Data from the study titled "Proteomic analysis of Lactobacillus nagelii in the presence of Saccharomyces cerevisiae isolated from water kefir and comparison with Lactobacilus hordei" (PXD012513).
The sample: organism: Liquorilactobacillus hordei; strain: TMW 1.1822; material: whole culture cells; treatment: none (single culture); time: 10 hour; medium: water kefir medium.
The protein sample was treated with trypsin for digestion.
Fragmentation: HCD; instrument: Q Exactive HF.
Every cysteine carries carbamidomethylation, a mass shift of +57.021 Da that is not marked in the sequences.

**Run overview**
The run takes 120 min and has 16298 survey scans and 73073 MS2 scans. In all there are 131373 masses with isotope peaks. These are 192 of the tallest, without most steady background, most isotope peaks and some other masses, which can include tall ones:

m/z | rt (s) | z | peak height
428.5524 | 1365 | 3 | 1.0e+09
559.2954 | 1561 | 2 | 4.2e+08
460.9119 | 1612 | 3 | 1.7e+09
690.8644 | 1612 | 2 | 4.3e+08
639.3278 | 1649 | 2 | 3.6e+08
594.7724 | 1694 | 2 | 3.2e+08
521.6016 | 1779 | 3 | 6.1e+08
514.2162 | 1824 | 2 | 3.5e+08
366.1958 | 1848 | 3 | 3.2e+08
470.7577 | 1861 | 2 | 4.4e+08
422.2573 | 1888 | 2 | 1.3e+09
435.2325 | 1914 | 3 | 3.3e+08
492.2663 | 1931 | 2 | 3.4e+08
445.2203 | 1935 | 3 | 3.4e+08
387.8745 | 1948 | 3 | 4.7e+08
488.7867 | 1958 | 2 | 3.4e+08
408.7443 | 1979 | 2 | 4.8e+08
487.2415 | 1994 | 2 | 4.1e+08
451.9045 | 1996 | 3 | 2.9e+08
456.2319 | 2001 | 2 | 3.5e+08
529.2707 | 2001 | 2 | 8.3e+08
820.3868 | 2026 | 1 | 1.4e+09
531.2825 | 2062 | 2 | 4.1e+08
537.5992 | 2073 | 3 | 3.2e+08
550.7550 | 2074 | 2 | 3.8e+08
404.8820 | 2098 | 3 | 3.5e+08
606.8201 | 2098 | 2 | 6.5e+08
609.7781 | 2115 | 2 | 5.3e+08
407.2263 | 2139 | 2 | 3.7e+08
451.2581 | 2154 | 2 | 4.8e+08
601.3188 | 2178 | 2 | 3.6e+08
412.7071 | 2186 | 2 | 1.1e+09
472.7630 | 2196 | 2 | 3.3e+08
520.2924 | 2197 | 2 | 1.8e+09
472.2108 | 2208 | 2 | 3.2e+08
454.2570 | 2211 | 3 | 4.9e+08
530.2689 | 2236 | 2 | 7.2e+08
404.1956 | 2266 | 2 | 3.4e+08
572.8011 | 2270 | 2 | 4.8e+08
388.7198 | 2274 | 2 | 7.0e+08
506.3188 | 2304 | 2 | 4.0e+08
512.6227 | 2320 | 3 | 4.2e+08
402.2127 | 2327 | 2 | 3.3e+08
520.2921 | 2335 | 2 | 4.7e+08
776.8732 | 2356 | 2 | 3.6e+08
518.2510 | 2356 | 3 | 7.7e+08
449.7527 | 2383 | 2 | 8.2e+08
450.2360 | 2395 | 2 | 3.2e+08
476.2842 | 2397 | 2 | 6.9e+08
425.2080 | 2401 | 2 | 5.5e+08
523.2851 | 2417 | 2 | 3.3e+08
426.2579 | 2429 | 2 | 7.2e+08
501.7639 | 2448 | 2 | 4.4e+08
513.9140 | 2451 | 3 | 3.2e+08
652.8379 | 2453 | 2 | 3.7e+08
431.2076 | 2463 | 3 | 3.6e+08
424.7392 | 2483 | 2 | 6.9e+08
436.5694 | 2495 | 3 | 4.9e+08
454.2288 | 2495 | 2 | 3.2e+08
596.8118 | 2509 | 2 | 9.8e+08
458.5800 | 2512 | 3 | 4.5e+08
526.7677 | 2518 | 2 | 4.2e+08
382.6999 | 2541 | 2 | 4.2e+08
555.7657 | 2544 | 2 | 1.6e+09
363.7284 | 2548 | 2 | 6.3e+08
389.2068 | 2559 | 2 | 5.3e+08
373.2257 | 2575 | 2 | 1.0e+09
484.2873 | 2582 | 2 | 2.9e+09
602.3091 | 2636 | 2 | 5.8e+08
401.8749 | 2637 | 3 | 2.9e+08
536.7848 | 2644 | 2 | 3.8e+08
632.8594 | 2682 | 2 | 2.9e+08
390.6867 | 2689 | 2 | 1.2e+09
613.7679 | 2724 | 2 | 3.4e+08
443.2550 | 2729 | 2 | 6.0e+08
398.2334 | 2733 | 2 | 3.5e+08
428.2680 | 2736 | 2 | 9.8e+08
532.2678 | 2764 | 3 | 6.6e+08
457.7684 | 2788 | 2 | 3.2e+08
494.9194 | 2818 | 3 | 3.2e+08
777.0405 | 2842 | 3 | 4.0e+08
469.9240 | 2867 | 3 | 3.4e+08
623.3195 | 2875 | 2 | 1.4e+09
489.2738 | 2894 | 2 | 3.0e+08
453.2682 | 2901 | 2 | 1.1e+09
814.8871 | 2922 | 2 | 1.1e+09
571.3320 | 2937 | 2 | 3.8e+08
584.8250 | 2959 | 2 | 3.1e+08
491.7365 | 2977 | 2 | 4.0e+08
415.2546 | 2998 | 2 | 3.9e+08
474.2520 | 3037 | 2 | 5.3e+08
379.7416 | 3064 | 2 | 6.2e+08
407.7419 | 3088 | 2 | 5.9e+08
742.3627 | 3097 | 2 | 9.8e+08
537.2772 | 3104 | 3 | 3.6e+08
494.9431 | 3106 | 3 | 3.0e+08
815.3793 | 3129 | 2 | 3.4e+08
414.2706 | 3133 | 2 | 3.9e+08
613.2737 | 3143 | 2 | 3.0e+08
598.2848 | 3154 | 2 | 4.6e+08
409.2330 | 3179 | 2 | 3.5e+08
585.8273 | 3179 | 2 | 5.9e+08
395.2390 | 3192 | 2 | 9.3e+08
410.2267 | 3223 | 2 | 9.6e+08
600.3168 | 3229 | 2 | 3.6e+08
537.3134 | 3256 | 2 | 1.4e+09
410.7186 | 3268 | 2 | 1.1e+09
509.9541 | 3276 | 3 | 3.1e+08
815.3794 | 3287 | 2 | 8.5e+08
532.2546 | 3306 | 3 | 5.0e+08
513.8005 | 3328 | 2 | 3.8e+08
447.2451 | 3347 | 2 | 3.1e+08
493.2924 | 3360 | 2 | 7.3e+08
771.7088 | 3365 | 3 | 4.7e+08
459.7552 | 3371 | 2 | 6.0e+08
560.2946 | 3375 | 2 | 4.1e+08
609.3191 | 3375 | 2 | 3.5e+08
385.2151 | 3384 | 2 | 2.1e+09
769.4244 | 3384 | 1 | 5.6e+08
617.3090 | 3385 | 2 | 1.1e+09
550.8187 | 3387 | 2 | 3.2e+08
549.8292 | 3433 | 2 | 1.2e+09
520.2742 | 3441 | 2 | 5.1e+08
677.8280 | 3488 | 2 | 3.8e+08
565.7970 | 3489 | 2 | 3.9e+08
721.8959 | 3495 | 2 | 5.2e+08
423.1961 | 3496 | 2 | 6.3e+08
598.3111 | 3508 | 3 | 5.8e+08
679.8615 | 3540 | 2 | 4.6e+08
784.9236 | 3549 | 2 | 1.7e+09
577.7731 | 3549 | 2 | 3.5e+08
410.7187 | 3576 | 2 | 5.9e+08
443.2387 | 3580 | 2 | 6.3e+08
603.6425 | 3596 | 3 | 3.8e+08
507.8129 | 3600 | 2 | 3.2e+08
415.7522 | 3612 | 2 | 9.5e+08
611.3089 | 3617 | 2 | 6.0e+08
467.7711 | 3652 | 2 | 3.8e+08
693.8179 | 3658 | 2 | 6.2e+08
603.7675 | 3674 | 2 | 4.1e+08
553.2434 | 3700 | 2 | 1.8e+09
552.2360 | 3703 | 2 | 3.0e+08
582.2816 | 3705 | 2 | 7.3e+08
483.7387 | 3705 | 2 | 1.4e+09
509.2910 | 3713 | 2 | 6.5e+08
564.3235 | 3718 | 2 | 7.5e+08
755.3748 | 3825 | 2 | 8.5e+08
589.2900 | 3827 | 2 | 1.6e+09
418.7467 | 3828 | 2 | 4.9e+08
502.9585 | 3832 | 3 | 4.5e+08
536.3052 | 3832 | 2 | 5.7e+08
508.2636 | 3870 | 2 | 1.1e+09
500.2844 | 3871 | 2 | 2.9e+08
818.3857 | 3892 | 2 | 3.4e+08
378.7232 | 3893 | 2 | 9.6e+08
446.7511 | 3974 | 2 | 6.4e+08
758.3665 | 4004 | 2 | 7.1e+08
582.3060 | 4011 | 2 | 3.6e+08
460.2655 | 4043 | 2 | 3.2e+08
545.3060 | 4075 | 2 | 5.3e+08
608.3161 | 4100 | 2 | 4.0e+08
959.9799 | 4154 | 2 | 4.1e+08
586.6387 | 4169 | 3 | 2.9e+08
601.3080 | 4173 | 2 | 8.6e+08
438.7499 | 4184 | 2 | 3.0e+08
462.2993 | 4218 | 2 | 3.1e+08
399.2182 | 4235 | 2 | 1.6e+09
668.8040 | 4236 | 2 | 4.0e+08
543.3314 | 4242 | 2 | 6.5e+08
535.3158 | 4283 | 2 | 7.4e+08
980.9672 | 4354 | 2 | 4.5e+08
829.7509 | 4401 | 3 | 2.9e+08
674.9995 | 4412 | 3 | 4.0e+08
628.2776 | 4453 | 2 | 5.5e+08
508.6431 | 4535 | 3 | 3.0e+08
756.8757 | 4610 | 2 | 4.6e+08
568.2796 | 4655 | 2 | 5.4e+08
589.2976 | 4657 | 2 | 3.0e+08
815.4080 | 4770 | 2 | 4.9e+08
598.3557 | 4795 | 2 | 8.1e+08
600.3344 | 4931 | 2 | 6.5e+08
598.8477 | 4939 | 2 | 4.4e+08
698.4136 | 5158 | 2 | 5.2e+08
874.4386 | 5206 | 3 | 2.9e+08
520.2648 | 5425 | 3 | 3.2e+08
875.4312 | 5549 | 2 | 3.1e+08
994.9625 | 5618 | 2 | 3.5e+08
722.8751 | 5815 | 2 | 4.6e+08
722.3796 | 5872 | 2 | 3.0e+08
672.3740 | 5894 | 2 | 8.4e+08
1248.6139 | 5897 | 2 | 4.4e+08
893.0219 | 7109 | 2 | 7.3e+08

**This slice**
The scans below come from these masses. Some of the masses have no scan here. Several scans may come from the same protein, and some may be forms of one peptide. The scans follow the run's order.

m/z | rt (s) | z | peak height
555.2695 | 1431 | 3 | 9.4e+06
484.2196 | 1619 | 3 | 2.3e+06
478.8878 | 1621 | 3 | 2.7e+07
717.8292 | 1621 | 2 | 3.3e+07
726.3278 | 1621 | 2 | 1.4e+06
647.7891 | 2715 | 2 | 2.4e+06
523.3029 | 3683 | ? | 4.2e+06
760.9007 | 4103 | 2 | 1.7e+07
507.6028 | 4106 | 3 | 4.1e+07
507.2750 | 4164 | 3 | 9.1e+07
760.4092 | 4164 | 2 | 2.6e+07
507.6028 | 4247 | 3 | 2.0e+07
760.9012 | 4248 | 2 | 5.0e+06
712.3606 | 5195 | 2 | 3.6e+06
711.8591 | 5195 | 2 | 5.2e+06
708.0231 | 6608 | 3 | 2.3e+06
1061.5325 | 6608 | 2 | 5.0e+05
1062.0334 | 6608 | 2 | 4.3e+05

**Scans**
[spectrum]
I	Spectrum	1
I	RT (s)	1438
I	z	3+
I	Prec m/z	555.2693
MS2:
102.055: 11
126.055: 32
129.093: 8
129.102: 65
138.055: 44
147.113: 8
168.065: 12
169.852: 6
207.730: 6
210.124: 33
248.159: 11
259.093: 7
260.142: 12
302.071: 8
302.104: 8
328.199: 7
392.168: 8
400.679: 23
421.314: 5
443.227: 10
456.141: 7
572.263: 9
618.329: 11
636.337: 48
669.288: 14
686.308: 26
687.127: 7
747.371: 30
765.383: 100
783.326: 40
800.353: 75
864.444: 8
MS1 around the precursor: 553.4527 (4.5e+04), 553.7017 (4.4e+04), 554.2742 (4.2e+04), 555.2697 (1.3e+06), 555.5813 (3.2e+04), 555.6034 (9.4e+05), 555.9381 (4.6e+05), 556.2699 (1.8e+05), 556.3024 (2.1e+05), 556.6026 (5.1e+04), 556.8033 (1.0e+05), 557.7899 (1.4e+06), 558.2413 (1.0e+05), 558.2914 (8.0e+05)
Possible sequences:
1. KAQDENNVEEMKTK - 99%
Protein: Chaperone protein DnaK (dnaK, A0A3Q8CM07, Liquorilactobacillus hordei)
Ion assignments:
102.055: imm. E
129.102: y1-H2O
147.113: y1
248.159: y2
259.093: int. EE
260.142: int. MK
328.199: b3
392.168: b7-NH3^2+
400.679: b7^2+
443.227: b4
572.263: b5
618.329: y5-H2O
636.337: y5
669.288: b6-NH3
686.308: b6
747.371: y6-H2O
765.383: y6
783.326: b7-NH3
800.353: b7
864.444: y7

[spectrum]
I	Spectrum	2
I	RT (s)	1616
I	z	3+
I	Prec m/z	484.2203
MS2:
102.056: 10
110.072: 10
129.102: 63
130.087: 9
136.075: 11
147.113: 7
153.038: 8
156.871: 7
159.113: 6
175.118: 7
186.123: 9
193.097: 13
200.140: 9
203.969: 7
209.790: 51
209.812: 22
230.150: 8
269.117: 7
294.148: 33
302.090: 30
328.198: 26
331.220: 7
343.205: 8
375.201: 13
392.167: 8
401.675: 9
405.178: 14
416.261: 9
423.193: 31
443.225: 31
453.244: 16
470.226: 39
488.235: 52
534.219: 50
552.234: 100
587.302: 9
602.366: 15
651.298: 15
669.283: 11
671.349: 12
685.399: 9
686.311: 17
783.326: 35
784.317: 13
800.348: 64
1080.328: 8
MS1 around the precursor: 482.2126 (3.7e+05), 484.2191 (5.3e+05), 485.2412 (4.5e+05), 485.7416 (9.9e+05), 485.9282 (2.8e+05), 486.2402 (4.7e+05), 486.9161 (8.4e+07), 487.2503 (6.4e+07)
Compared with scan 1, this peptide measures about 213.15 Da lighter. Shared peaks include scan 1's b3, b4, b6, b7 and y1. Moved by the same mass: that scan's y5 to 423.193 (y3 here), y6 to 552.234 (y4 here), y7 to 651.298 (y5 here).
Possible sequences:
1. KAQDENNVEEM(ox)K - 99%
Protein: Chaperone protein DnaK (dnaK, A0A3Q8CM07, Liquorilactobacillus hordei)
Ion assignments:
102.056: imm. E
129.102: y1-H2O
130.087: y1-NH3
147.113: y1
200.140: b2
230.150: y2-CH4SO
294.148: y2
328.198: b3
392.167: b7-NH3^2+
405.178: y3-H2O
423.193: y3
443.225: b4
488.235: y4-CH4SO
534.219: y4-H2O
552.234: y4
587.302: y5-CH4SO
651.298: y5
669.283: b6-NH3
686.311: b6
783.326: b7-NH3
800.348: b7

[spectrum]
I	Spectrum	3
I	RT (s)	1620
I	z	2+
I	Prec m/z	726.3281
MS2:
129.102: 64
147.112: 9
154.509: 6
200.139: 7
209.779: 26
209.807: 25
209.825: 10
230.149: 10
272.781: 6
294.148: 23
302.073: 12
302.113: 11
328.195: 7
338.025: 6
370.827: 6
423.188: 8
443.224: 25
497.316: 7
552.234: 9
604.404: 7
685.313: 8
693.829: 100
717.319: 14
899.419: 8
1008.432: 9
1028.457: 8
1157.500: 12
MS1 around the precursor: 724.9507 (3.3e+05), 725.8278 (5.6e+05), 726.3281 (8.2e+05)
Possible sequences:
1. KAQDENNVEEM(ox)K via the M+1 peak - 99%
Protein: Chaperone protein DnaK (dnaK, A0A3Q8CM07, Liquorilactobacillus hordei)
Ion assignments:
129.102: y1-H2O
147.112: y1
200.139: b2
230.149: y2-CH4SO
294.148: y2
328.195: b3
423.188: y3
443.224: b4
552.234: y4
693.829: precursor-CH4SO^2+
717.319: precursor-NH3^2+
899.419: b8
1008.432: y8
1028.457: b9
1157.500: b10

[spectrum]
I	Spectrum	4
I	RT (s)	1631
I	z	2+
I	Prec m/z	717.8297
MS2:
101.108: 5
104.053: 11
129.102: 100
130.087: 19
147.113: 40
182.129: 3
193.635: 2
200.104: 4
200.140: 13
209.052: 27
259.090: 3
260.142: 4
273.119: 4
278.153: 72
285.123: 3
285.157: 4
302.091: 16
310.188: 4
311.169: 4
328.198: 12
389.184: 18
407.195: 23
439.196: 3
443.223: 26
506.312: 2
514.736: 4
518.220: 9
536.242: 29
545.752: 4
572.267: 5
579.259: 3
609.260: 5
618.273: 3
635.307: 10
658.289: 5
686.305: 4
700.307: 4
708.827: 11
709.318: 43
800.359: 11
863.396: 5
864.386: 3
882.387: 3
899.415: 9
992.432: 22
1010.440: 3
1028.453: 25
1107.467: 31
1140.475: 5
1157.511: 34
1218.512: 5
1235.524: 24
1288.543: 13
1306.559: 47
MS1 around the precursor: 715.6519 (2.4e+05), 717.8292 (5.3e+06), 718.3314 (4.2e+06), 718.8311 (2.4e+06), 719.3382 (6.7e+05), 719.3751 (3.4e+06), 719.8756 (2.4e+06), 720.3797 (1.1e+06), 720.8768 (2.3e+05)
Against scan 2, this peptide measures about 15.99 Da lighter. Recurring here: that scan's b2, b3, b4, b6, b7 and y1. Moved by the same mass: scan 2's y2 to 278.153, y3 to 407.195, y4 to 536.242, y5 to 635.307.
Possible sequences:
1. KAQDENNVEEMK - 99%
Protein: Chaperone protein DnaK (dnaK, A0A3Q8CM07, Liquorilactobacillus hordei)
Ion assignments:
101.108: a1
104.053: imm. M
129.102: y1-H2O
130.087: y1-NH3
147.113: y1
182.129: b2-H2O
200.104: int. AQ
200.140: b2
259.090: int. EE
260.142: y2-H2O
278.153: y2
310.188: b3-H2O
311.169: b3-NH3
328.198: b3
389.184: y3-H2O
407.195: y3
443.223: b4
514.736: b9^2+
518.220: y4-H2O
536.242: y4
572.267: b5
579.259: b10^2+
609.260: y10-H2O^2+
618.273: y10^2+
635.307: y5
686.305: b6
708.827: precursor-H2O^2+
709.318: precursor-NH3^2+
800.359: b7
863.396: y7
882.387: b8-NH3
899.415: b8
992.432: y8
1010.440: b9-H2O
1028.453: b9
1107.467: y9
1140.475: b10-NH3
1157.511: b10
1218.512: y10-NH3
1235.524: y10
1288.543: b11
1306.559: y11

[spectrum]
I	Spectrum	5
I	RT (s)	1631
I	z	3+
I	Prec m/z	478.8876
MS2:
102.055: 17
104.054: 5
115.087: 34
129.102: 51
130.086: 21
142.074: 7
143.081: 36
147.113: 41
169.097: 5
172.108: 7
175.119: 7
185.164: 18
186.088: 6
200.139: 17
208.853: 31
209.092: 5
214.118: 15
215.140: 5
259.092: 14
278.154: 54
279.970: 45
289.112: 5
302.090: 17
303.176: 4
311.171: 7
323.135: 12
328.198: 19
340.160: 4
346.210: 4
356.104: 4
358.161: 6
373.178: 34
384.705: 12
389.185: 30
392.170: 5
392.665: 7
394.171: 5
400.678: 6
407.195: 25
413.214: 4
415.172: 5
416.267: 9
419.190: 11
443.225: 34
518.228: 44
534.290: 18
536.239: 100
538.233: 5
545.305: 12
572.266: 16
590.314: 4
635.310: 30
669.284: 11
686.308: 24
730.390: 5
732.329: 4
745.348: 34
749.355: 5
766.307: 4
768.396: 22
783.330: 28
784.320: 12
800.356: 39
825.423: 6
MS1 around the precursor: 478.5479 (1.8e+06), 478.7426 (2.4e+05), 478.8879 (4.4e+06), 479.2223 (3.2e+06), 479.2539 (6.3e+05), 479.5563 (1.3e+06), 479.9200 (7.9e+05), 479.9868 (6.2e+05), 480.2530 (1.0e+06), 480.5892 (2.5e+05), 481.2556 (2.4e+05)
Same neutral mass as scan 4, at another charge and at about the same time. Recurring here: that scan's b5, b6, b7, y1, y2, y3, y4 and y5.
Possible sequences:
1. KAQDENNVEEMK - 99%
Protein: Chaperone protein DnaK (dnaK, A0A3Q8CM07, Liquorilactobacillus hordei)
Ion assignments:
102.055: imm. E
104.054: imm. M
129.102: y1-H2O
130.086: y1-NH3
147.113: y1
200.139: b2
214.118: int. NV
259.092: int. EE
278.154: y2
311.171: b3-NH3
328.198: b3
358.161: int. VEE
389.185: y3-H2O
392.170: b7-NH3^2+
400.678: b7^2+
407.195: y3
443.225: b4
518.228: y4-H2O
536.239: y4
572.266: b5
635.310: y5
669.284: b6-NH3
686.308: b6
732.329: y6-NH3
749.355: y6
783.330: b7-NH3
800.356: b7

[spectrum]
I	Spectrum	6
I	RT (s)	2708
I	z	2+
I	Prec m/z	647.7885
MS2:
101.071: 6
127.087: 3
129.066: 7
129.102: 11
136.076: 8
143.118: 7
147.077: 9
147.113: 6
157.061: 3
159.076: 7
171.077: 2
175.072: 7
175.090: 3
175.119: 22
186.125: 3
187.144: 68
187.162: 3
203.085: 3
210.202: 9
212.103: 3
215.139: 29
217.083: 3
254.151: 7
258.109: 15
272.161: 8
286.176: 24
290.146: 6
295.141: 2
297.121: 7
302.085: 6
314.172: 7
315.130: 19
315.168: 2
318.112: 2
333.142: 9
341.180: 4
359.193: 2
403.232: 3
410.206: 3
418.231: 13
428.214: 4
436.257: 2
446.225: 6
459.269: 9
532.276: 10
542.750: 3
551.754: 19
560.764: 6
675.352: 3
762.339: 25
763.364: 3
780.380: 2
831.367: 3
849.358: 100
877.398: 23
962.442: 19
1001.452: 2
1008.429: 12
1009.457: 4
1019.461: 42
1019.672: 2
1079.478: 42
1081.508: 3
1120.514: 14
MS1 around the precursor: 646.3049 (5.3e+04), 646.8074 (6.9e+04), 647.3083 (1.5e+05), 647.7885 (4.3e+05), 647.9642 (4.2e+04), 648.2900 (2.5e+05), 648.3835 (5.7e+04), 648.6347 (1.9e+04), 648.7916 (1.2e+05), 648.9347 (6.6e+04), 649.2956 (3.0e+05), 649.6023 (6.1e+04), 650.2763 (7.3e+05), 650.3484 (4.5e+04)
Possible sequences:
1. SSTGLSDDEIDR - 99%
Protein: Chaperone protein DnaK (dnaK, A0A3Q8CM07, Liquorilactobacillus hordei)
Ion assignments:
147.077: a2
157.061: b2-H2O
159.076: int. TG
175.072: b2
175.119: y1
254.151: int. TGL-H2O
258.109: b3-H2O
272.161: int. TGL
290.146: y2
315.130: b4-H2O
333.142: b4
359.193: int. STGL
403.232: y3
418.231: a5
428.214: b5-H2O
446.225: b5
532.276: y4
551.754: y10-H2O^2+
560.764: y10^2+
762.339: y6
849.358: y7
962.442: y8
1001.452: y9-H2O
1019.461: y9
1120.514: y10

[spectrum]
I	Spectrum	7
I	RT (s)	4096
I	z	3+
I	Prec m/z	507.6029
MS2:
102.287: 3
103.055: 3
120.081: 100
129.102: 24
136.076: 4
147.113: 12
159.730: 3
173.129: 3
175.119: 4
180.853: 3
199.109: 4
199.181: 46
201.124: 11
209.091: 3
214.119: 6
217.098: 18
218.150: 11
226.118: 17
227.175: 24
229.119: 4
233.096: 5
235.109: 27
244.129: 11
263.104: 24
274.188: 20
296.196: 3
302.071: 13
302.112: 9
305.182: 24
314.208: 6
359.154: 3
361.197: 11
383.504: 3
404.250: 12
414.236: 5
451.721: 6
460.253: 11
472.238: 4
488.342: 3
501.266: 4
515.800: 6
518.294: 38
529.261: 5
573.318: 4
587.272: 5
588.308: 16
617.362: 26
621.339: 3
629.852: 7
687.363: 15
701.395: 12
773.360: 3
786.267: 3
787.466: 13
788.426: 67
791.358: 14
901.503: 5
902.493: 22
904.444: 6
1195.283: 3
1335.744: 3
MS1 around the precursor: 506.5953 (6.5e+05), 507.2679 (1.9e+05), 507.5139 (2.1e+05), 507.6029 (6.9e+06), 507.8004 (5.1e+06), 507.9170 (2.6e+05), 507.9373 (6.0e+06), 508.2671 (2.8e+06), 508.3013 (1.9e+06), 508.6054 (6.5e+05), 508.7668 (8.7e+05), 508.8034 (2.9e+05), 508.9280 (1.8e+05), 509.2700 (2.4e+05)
Possible sequences:
1. FDIDKN(deam)GIVNVSAK - 99%
Protein: Chaperone protein DnaK (dnaK, A0A3Q8CM07, Liquorilactobacillus hordei)
Ion assignments:
120.081: imm. F
129.102: y1-H2O
147.113: y1
201.124: y2-NH3
214.119: int. VN
218.150: y2
229.119: int. DI
235.109: a2
244.129: int. DK
263.104: b2
305.182: y3
359.154: b6-NH3^2+
404.250: y4
414.236: int. KN(deam)GI
472.238: int. DIDK
501.266: y5-NH3
515.800: y10^2+
518.294: y5
573.318: y11^2+
617.362: y6
621.339: y12-NH3^2+
629.852: y12^2+
687.363: y13^2+
787.466: y8
791.358: b7
902.493: y9
904.444: b8

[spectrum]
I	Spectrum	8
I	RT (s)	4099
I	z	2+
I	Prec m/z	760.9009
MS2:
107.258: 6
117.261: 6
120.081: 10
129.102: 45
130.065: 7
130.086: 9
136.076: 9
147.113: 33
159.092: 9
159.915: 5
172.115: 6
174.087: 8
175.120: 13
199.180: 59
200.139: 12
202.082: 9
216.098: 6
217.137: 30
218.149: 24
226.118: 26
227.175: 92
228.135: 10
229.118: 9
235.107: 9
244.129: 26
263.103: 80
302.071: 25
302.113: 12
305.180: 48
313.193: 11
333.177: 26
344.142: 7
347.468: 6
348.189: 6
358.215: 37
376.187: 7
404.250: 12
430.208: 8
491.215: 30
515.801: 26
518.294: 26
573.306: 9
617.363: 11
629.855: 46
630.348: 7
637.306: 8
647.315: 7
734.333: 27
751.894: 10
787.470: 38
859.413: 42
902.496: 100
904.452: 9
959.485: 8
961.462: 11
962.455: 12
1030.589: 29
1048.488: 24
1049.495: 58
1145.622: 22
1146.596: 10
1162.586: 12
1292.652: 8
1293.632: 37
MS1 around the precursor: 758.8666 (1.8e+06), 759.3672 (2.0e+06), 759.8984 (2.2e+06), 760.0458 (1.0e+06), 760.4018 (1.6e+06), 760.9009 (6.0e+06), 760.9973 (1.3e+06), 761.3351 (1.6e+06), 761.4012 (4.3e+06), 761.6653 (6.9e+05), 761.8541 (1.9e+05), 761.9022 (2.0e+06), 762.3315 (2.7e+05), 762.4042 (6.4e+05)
The same neutral mass as scan 7, in a different charge state and at about the same time. Shared peaks include that scan's y4, y5, y6, y8, y9, y10^2+, y11^2+ and y12^2+.
Possible sequences:
1. FDIDKN(deam)GIVNVSAK - 99%
Protein: Chaperone protein DnaK (dnaK, A0A3Q8CM07, Liquorilactobacillus hordei)
Ion assignments:
120.081: imm. F
129.102: y1-H2O
130.086: y1-NH3
147.113: y1
200.139: y2-H2O
218.149: y2
229.118: int. DI
235.107: a2
244.129: int. DK
263.103: b2
305.180: y3
348.189: a3
376.187: b3
404.250: y4
491.215: b4
515.801: y10^2+
518.294: y5
573.306: y11^2+
617.363: y6
629.855: y12^2+
734.333: b6
751.894: precursor-H2O^2+
787.470: y8
902.496: y9
904.452: b8
1030.589: y10
1145.622: y11

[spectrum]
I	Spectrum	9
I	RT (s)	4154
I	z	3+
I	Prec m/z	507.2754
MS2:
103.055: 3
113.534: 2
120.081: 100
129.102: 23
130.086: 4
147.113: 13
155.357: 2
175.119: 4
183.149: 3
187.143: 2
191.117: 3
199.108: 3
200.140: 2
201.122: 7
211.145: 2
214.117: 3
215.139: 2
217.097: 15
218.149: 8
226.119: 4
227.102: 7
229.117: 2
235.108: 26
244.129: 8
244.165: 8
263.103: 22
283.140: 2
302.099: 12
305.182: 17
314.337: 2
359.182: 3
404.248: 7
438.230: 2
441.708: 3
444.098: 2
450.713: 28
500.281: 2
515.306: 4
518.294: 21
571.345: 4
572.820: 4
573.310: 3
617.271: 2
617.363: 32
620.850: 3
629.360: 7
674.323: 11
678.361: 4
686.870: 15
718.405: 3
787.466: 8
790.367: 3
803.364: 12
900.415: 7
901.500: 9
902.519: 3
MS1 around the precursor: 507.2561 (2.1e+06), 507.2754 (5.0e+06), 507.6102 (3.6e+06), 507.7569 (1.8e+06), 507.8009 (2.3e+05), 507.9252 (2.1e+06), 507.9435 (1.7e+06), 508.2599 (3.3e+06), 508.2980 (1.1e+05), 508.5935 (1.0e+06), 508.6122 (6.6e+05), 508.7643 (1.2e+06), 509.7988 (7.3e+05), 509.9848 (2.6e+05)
Against scan 7, the neutral mass is about 0.98 Da lighter. Shared peaks include scan 7's b2, y1, y2, y3, y4, y5, y6 and y8. Moved by the same mass, divided by the ion's charge: scan 7's b7 to 790.367, y9 to 901.500, y10^2+ to 515.306, y11^2+ to 572.820, y12^2+ to 629.360.
Possible sequences:
1. FDIDKNGIVNVSAK - 99%
Protein: Chaperone protein DnaK (dnaK, A0A3Q8CM07, Liquorilactobacillus hordei)
Ion assignments:
120.081: imm. F
129.102: y1-H2O
130.086: y1-NH3
147.113: y1
200.140: y2-H2O
201.122: y2-NH3
214.117: int. VN
218.149: y2
229.117: int. DI
235.108: a2
244.129: int. DK
263.103: b2
305.182: y3
404.248: y4
500.281: y5-H2O
515.306: y10^2+
518.294: y5
572.820: y11^2+
617.363: y6
620.850: y12-NH3^2+
629.360: y12^2+
678.361: b13-H2O^2+
686.870: y13^2+
787.466: y8
790.367: b7
901.500: y9

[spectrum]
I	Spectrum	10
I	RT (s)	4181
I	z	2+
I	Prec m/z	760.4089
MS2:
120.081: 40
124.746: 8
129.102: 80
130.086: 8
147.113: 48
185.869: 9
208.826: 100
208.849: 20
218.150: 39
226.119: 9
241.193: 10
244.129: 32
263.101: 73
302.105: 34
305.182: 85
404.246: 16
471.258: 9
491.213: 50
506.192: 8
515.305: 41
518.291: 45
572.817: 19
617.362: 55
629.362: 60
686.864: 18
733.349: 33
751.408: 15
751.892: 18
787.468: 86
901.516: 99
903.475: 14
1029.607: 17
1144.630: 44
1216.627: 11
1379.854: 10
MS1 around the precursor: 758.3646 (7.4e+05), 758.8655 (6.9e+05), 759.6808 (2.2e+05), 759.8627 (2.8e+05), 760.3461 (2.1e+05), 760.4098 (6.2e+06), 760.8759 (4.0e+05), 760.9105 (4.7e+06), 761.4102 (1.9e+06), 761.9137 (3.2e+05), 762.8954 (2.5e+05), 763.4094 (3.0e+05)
Same neutral mass as scan 9, at another charge and at about the same time. The peaks in common include scan 9's y5, y6, y8, y9, y10^2+, y11^2+, y12^2+ and y13^2+.
Possible sequences:
1. FDIDKNGIVNVSAK - 99%
Protein: Chaperone protein DnaK (dnaK, A0A3Q8CM07, Liquorilactobacillus hordei)
Ion assignments:
120.081: imm. F
129.102: y1-H2O
130.086: y1-NH3
147.113: y1
218.150: y2
244.129: int. DK
263.101: b2
305.182: y3
404.246: y4
471.258: int. IDKN
491.213: b4
515.305: y10^2+
518.291: y5
572.817: y11^2+
617.362: y6
629.362: y12^2+
686.864: y13^2+
733.349: b6
751.408: precursor-H2O^2+
751.892: precursor-NH3^2+
787.468: y8
901.516: y9
1029.607: y10
1144.630: y11

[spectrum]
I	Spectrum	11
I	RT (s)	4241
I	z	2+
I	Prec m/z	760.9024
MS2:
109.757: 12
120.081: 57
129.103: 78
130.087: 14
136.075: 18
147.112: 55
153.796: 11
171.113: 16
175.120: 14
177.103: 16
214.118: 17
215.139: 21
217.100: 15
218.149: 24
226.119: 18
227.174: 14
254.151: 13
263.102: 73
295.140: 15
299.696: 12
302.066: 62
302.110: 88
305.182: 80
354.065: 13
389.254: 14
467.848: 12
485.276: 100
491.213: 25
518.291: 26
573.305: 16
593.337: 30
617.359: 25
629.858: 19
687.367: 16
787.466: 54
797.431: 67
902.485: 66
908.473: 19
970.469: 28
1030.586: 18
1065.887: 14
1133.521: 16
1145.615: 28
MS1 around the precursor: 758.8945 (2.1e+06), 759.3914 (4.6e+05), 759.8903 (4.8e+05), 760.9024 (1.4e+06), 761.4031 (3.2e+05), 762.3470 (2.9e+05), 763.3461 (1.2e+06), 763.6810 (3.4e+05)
The same precursor as scan 8, but 2 min later. The peaks in common include scan 8's y5, y6, y8, y9, y10, y11, y11^2+ and y12^2+.
Possible sequences:
1. FDIDKN(deam)GIVNVSAK - 99%
Protein: Chaperone protein DnaK (dnaK, A0A3Q8CM07, Liquorilactobacillus hordei)
Ion assignments:
120.081: imm. F
129.103: y1-H2O
130.087: y1-NH3
147.112: y1
171.113: int. GI
214.118: int. VN
218.149: y2
263.102: b2
305.182: y3
491.213: b4
518.291: y5
573.305: y11^2+
617.359: y6
629.858: y12^2+
687.367: y13^2+
787.466: y8
902.485: y9
1030.586: y10
1145.615: y11

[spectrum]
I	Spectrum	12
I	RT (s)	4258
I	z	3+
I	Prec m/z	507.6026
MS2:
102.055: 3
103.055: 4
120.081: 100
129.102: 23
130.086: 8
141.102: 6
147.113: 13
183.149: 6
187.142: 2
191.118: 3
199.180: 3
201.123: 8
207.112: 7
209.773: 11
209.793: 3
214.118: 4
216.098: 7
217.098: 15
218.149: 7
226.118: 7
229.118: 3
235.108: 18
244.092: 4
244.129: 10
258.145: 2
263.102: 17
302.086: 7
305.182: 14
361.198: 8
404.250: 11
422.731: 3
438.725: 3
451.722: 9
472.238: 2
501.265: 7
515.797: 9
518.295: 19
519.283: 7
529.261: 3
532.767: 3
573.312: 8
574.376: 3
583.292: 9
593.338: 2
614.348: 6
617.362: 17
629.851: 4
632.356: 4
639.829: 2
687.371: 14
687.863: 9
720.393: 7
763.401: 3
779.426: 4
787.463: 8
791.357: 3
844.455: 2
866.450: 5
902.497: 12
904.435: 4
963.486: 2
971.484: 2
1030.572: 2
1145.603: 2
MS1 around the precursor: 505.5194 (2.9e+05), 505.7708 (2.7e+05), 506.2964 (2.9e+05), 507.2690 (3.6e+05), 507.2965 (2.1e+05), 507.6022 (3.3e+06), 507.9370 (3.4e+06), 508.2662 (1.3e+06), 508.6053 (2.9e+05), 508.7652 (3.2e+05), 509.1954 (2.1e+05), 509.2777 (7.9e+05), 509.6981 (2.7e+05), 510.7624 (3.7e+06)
The same precursor as scan 7, but 3 min later. Recurring here: that scan's y5, y6, y8, y9, y10^2+, y11^2+, y12^2+ and y13^2+.
Possible sequences:
1. FDIDKN(deam)GIVNVSAK - 99%
Protein: Chaperone protein DnaK (dnaK, A0A3Q8CM07, Liquorilactobacillus hordei)
Ion assignments:
120.081: imm. F
129.102: y1-H2O
130.086: y1-NH3
147.113: y1
201.123: y2-NH3
214.118: int. VN
218.149: y2
229.118: int. DI
235.108: a2
244.129: int. DK
258.145: int. VSA
263.102: b2
305.182: y3
404.250: y4
472.238: int. DIDK
501.265: y5-NH3
515.797: y10^2+
518.295: y5
573.312: y11^2+
617.362: y6
629.851: y12^2+
687.371: y13^2+
787.463: y8
791.357: b7
902.497: y9
904.435: b8
1145.603: y11

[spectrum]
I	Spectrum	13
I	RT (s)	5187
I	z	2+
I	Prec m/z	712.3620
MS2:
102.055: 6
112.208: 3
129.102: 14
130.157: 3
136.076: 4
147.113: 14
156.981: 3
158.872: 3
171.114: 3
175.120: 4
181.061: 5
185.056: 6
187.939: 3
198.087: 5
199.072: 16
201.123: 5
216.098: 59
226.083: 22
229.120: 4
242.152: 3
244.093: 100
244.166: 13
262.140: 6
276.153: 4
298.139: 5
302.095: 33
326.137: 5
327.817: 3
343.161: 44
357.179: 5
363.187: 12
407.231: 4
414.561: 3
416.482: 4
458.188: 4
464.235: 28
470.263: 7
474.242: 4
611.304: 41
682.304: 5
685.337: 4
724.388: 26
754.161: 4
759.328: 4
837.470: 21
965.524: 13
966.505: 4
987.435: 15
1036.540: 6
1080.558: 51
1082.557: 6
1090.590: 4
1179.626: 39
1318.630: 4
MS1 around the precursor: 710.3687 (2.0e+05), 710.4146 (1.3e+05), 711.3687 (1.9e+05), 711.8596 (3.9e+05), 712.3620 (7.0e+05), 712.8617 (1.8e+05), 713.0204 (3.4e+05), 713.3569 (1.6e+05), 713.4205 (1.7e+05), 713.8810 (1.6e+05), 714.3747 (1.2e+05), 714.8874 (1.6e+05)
Possible sequences:
1. NEVDQLLFTTDK via the M+1 peak - 99%
Protein: Chaperone protein DnaK (dnaK, A0A3Q8CM07, Liquorilactobacillus hordei)
Ion assignments:
102.055: imm. E
129.102: y1-H2O
147.113: y1
201.123: int. EV-CO
216.098: a2
226.083: b2-H2O
229.120: int. EV
244.093: b2
262.140: y2
326.137: b3-NH3
343.161: b3
357.179: int. DQL
363.187: y3
458.188: b4
464.235: y4
470.263: int. DQLL
611.304: y5
682.304: b6-NH3
724.388: y6
837.470: y7
965.524: y8
1080.558: y9
1179.626: y10

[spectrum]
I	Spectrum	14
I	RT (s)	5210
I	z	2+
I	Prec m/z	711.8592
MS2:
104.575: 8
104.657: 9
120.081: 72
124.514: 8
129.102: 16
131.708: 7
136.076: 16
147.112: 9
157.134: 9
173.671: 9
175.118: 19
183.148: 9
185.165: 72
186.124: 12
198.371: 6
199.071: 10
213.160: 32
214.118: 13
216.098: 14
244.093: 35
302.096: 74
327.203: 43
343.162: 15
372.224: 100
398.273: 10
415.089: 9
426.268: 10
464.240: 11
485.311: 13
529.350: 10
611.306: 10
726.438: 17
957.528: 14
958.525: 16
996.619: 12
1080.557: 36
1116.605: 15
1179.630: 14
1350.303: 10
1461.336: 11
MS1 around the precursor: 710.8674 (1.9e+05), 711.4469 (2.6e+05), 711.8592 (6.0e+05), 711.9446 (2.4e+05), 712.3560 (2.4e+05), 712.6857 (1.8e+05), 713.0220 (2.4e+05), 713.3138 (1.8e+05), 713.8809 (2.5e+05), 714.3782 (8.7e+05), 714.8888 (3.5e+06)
Possible sequences:
1. NEVDQLLFTTDK - 90%
Protein: Chaperone protein DnaK (dnaK, A0A3Q8CM07, Liquorilactobacillus hordei)
Ion assignments:
120.081: imm. F
129.102: y1-H2O
147.112: y1
216.098: a2
244.093: b2
343.162: b3
464.240: y4
611.306: y5
1080.557: y9
1179.630: y10

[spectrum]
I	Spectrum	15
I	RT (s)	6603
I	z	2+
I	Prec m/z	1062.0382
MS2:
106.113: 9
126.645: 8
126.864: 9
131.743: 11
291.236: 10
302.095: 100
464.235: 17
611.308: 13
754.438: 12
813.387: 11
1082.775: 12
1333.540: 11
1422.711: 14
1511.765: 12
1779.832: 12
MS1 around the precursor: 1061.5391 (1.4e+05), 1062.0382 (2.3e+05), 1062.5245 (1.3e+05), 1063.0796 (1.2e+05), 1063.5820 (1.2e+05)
Possible sequences:
1. DEVDLKNEVDQLLFTTDK via the M+1 peak - 60%
Protein: Chaperone protein DnaK (dnaK, A0A3Q8CM07, Liquorilactobacillus hordei), if the peptide is right
Ion assignments:
464.235: y4
611.308: y5
1422.711: y12
1511.765: b13

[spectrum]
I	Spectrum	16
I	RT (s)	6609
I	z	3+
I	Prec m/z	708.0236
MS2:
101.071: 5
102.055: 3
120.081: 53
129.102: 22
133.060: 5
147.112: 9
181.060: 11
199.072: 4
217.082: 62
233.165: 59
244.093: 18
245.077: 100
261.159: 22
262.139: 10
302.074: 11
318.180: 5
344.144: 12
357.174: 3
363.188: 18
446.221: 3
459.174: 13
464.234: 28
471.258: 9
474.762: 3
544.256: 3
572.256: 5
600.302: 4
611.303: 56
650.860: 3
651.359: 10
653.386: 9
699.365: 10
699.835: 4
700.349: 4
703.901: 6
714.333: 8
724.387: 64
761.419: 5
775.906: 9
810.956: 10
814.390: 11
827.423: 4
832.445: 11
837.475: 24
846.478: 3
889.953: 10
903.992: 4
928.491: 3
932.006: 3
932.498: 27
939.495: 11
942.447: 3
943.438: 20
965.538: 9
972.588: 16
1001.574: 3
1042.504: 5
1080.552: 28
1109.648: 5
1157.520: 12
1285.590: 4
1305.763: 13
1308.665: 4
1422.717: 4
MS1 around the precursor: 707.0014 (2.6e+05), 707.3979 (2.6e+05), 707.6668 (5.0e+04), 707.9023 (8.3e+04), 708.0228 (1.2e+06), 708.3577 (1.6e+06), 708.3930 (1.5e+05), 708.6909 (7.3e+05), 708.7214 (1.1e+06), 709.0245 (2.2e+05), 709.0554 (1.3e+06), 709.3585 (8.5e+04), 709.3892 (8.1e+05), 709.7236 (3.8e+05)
Relative to scan 14, this peptide measures about 699.35 Da heavier. The peaks in common include scan 14's y1, y4, y5 and y9. Shifted by that mass: that scan's b2 to 943.438 (b8 here), b3 to 1042.504 (b9 here).
Possible sequences:
1. DEVDLKNEVDQLLFTTDK - 99%
Protein: Chaperone protein DnaK (dnaK, A0A3Q8CM07, Liquorilactobacillus hordei)
Ion assignments:
101.071: imm. Q
102.055: imm. E
120.081: imm. F
129.102: y1-H2O
147.112: y1
217.082: a2
233.165: int. LF-CO
244.093: int. NE
245.077: b2
261.159: int. LF
262.139: y2
344.144: b3
357.174: int. DQL
363.188: y3
446.221: y4-H2O
459.174: b4
464.234: y4
471.258: int. DLKN
572.256: b5
611.303: y5
699.835: b12^2+
700.349: b6
724.387: y6
775.906: y13^2+
814.390: b7
832.445: y14^2+
837.475: y7
889.953: y15^2+
939.495: y16^2+
943.438: b8
965.538: y8
1042.504: b9
1080.552: y9
1157.520: b10
1285.590: b11
1308.665: y11
1422.717: y12

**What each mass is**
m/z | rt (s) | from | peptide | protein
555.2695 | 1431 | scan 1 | KAQDENNVEEMKTK | dnaK
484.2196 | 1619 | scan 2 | KAQDENNVEEM(ox)K | dnaK
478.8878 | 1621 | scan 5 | KAQDENNVEEMK | dnaK
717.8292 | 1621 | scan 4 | KAQDENNVEEMK | dnaK
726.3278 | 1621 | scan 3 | KAQDENNVEEM(ox)K via the M+1 peak | dnaK
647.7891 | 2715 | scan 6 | SSTGLSDDEIDR | dnaK
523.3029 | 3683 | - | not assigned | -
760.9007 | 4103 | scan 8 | FDIDKN(deam)GIVNVSAK | dnaK
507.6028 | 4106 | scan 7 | FDIDKN(deam)GIVNVSAK | dnaK
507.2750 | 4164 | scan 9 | FDIDKNGIVNVSAK | dnaK
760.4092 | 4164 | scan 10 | FDIDKNGIVNVSAK | dnaK
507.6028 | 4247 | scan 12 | FDIDKN(deam)GIVNVSAK | dnaK
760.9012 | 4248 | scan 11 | FDIDKN(deam)GIVNVSAK | dnaK
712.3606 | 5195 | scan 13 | NEVDQLLFTTDK via the M+1 peak | dnaK
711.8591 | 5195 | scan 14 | NEVDQLLFTTDK | dnaK
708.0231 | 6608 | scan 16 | DEVDLKNEVDQLLFTTDK | dnaK
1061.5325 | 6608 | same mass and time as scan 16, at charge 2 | DEVDLKNEVDQLLFTTDK | dnaK
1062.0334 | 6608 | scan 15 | DEVDLKNEVDQLLFTTDK via the M+1 peak (uncertain) | dnaK, if the peptide is right

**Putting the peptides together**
- Scans 1, 2, 3, 4, 5, 6, 7, 8, 9, 10, 11, 12, 13, 14 and 16: 6 peptides of Chaperone protein DnaK (dnaK, A0A3Q8CM07, Liquorilactobacillus hordei). These scans cover residues 447-460, 474-485, 502-519 and 545-558 of its 615 residues. Scan 15 may belong here too.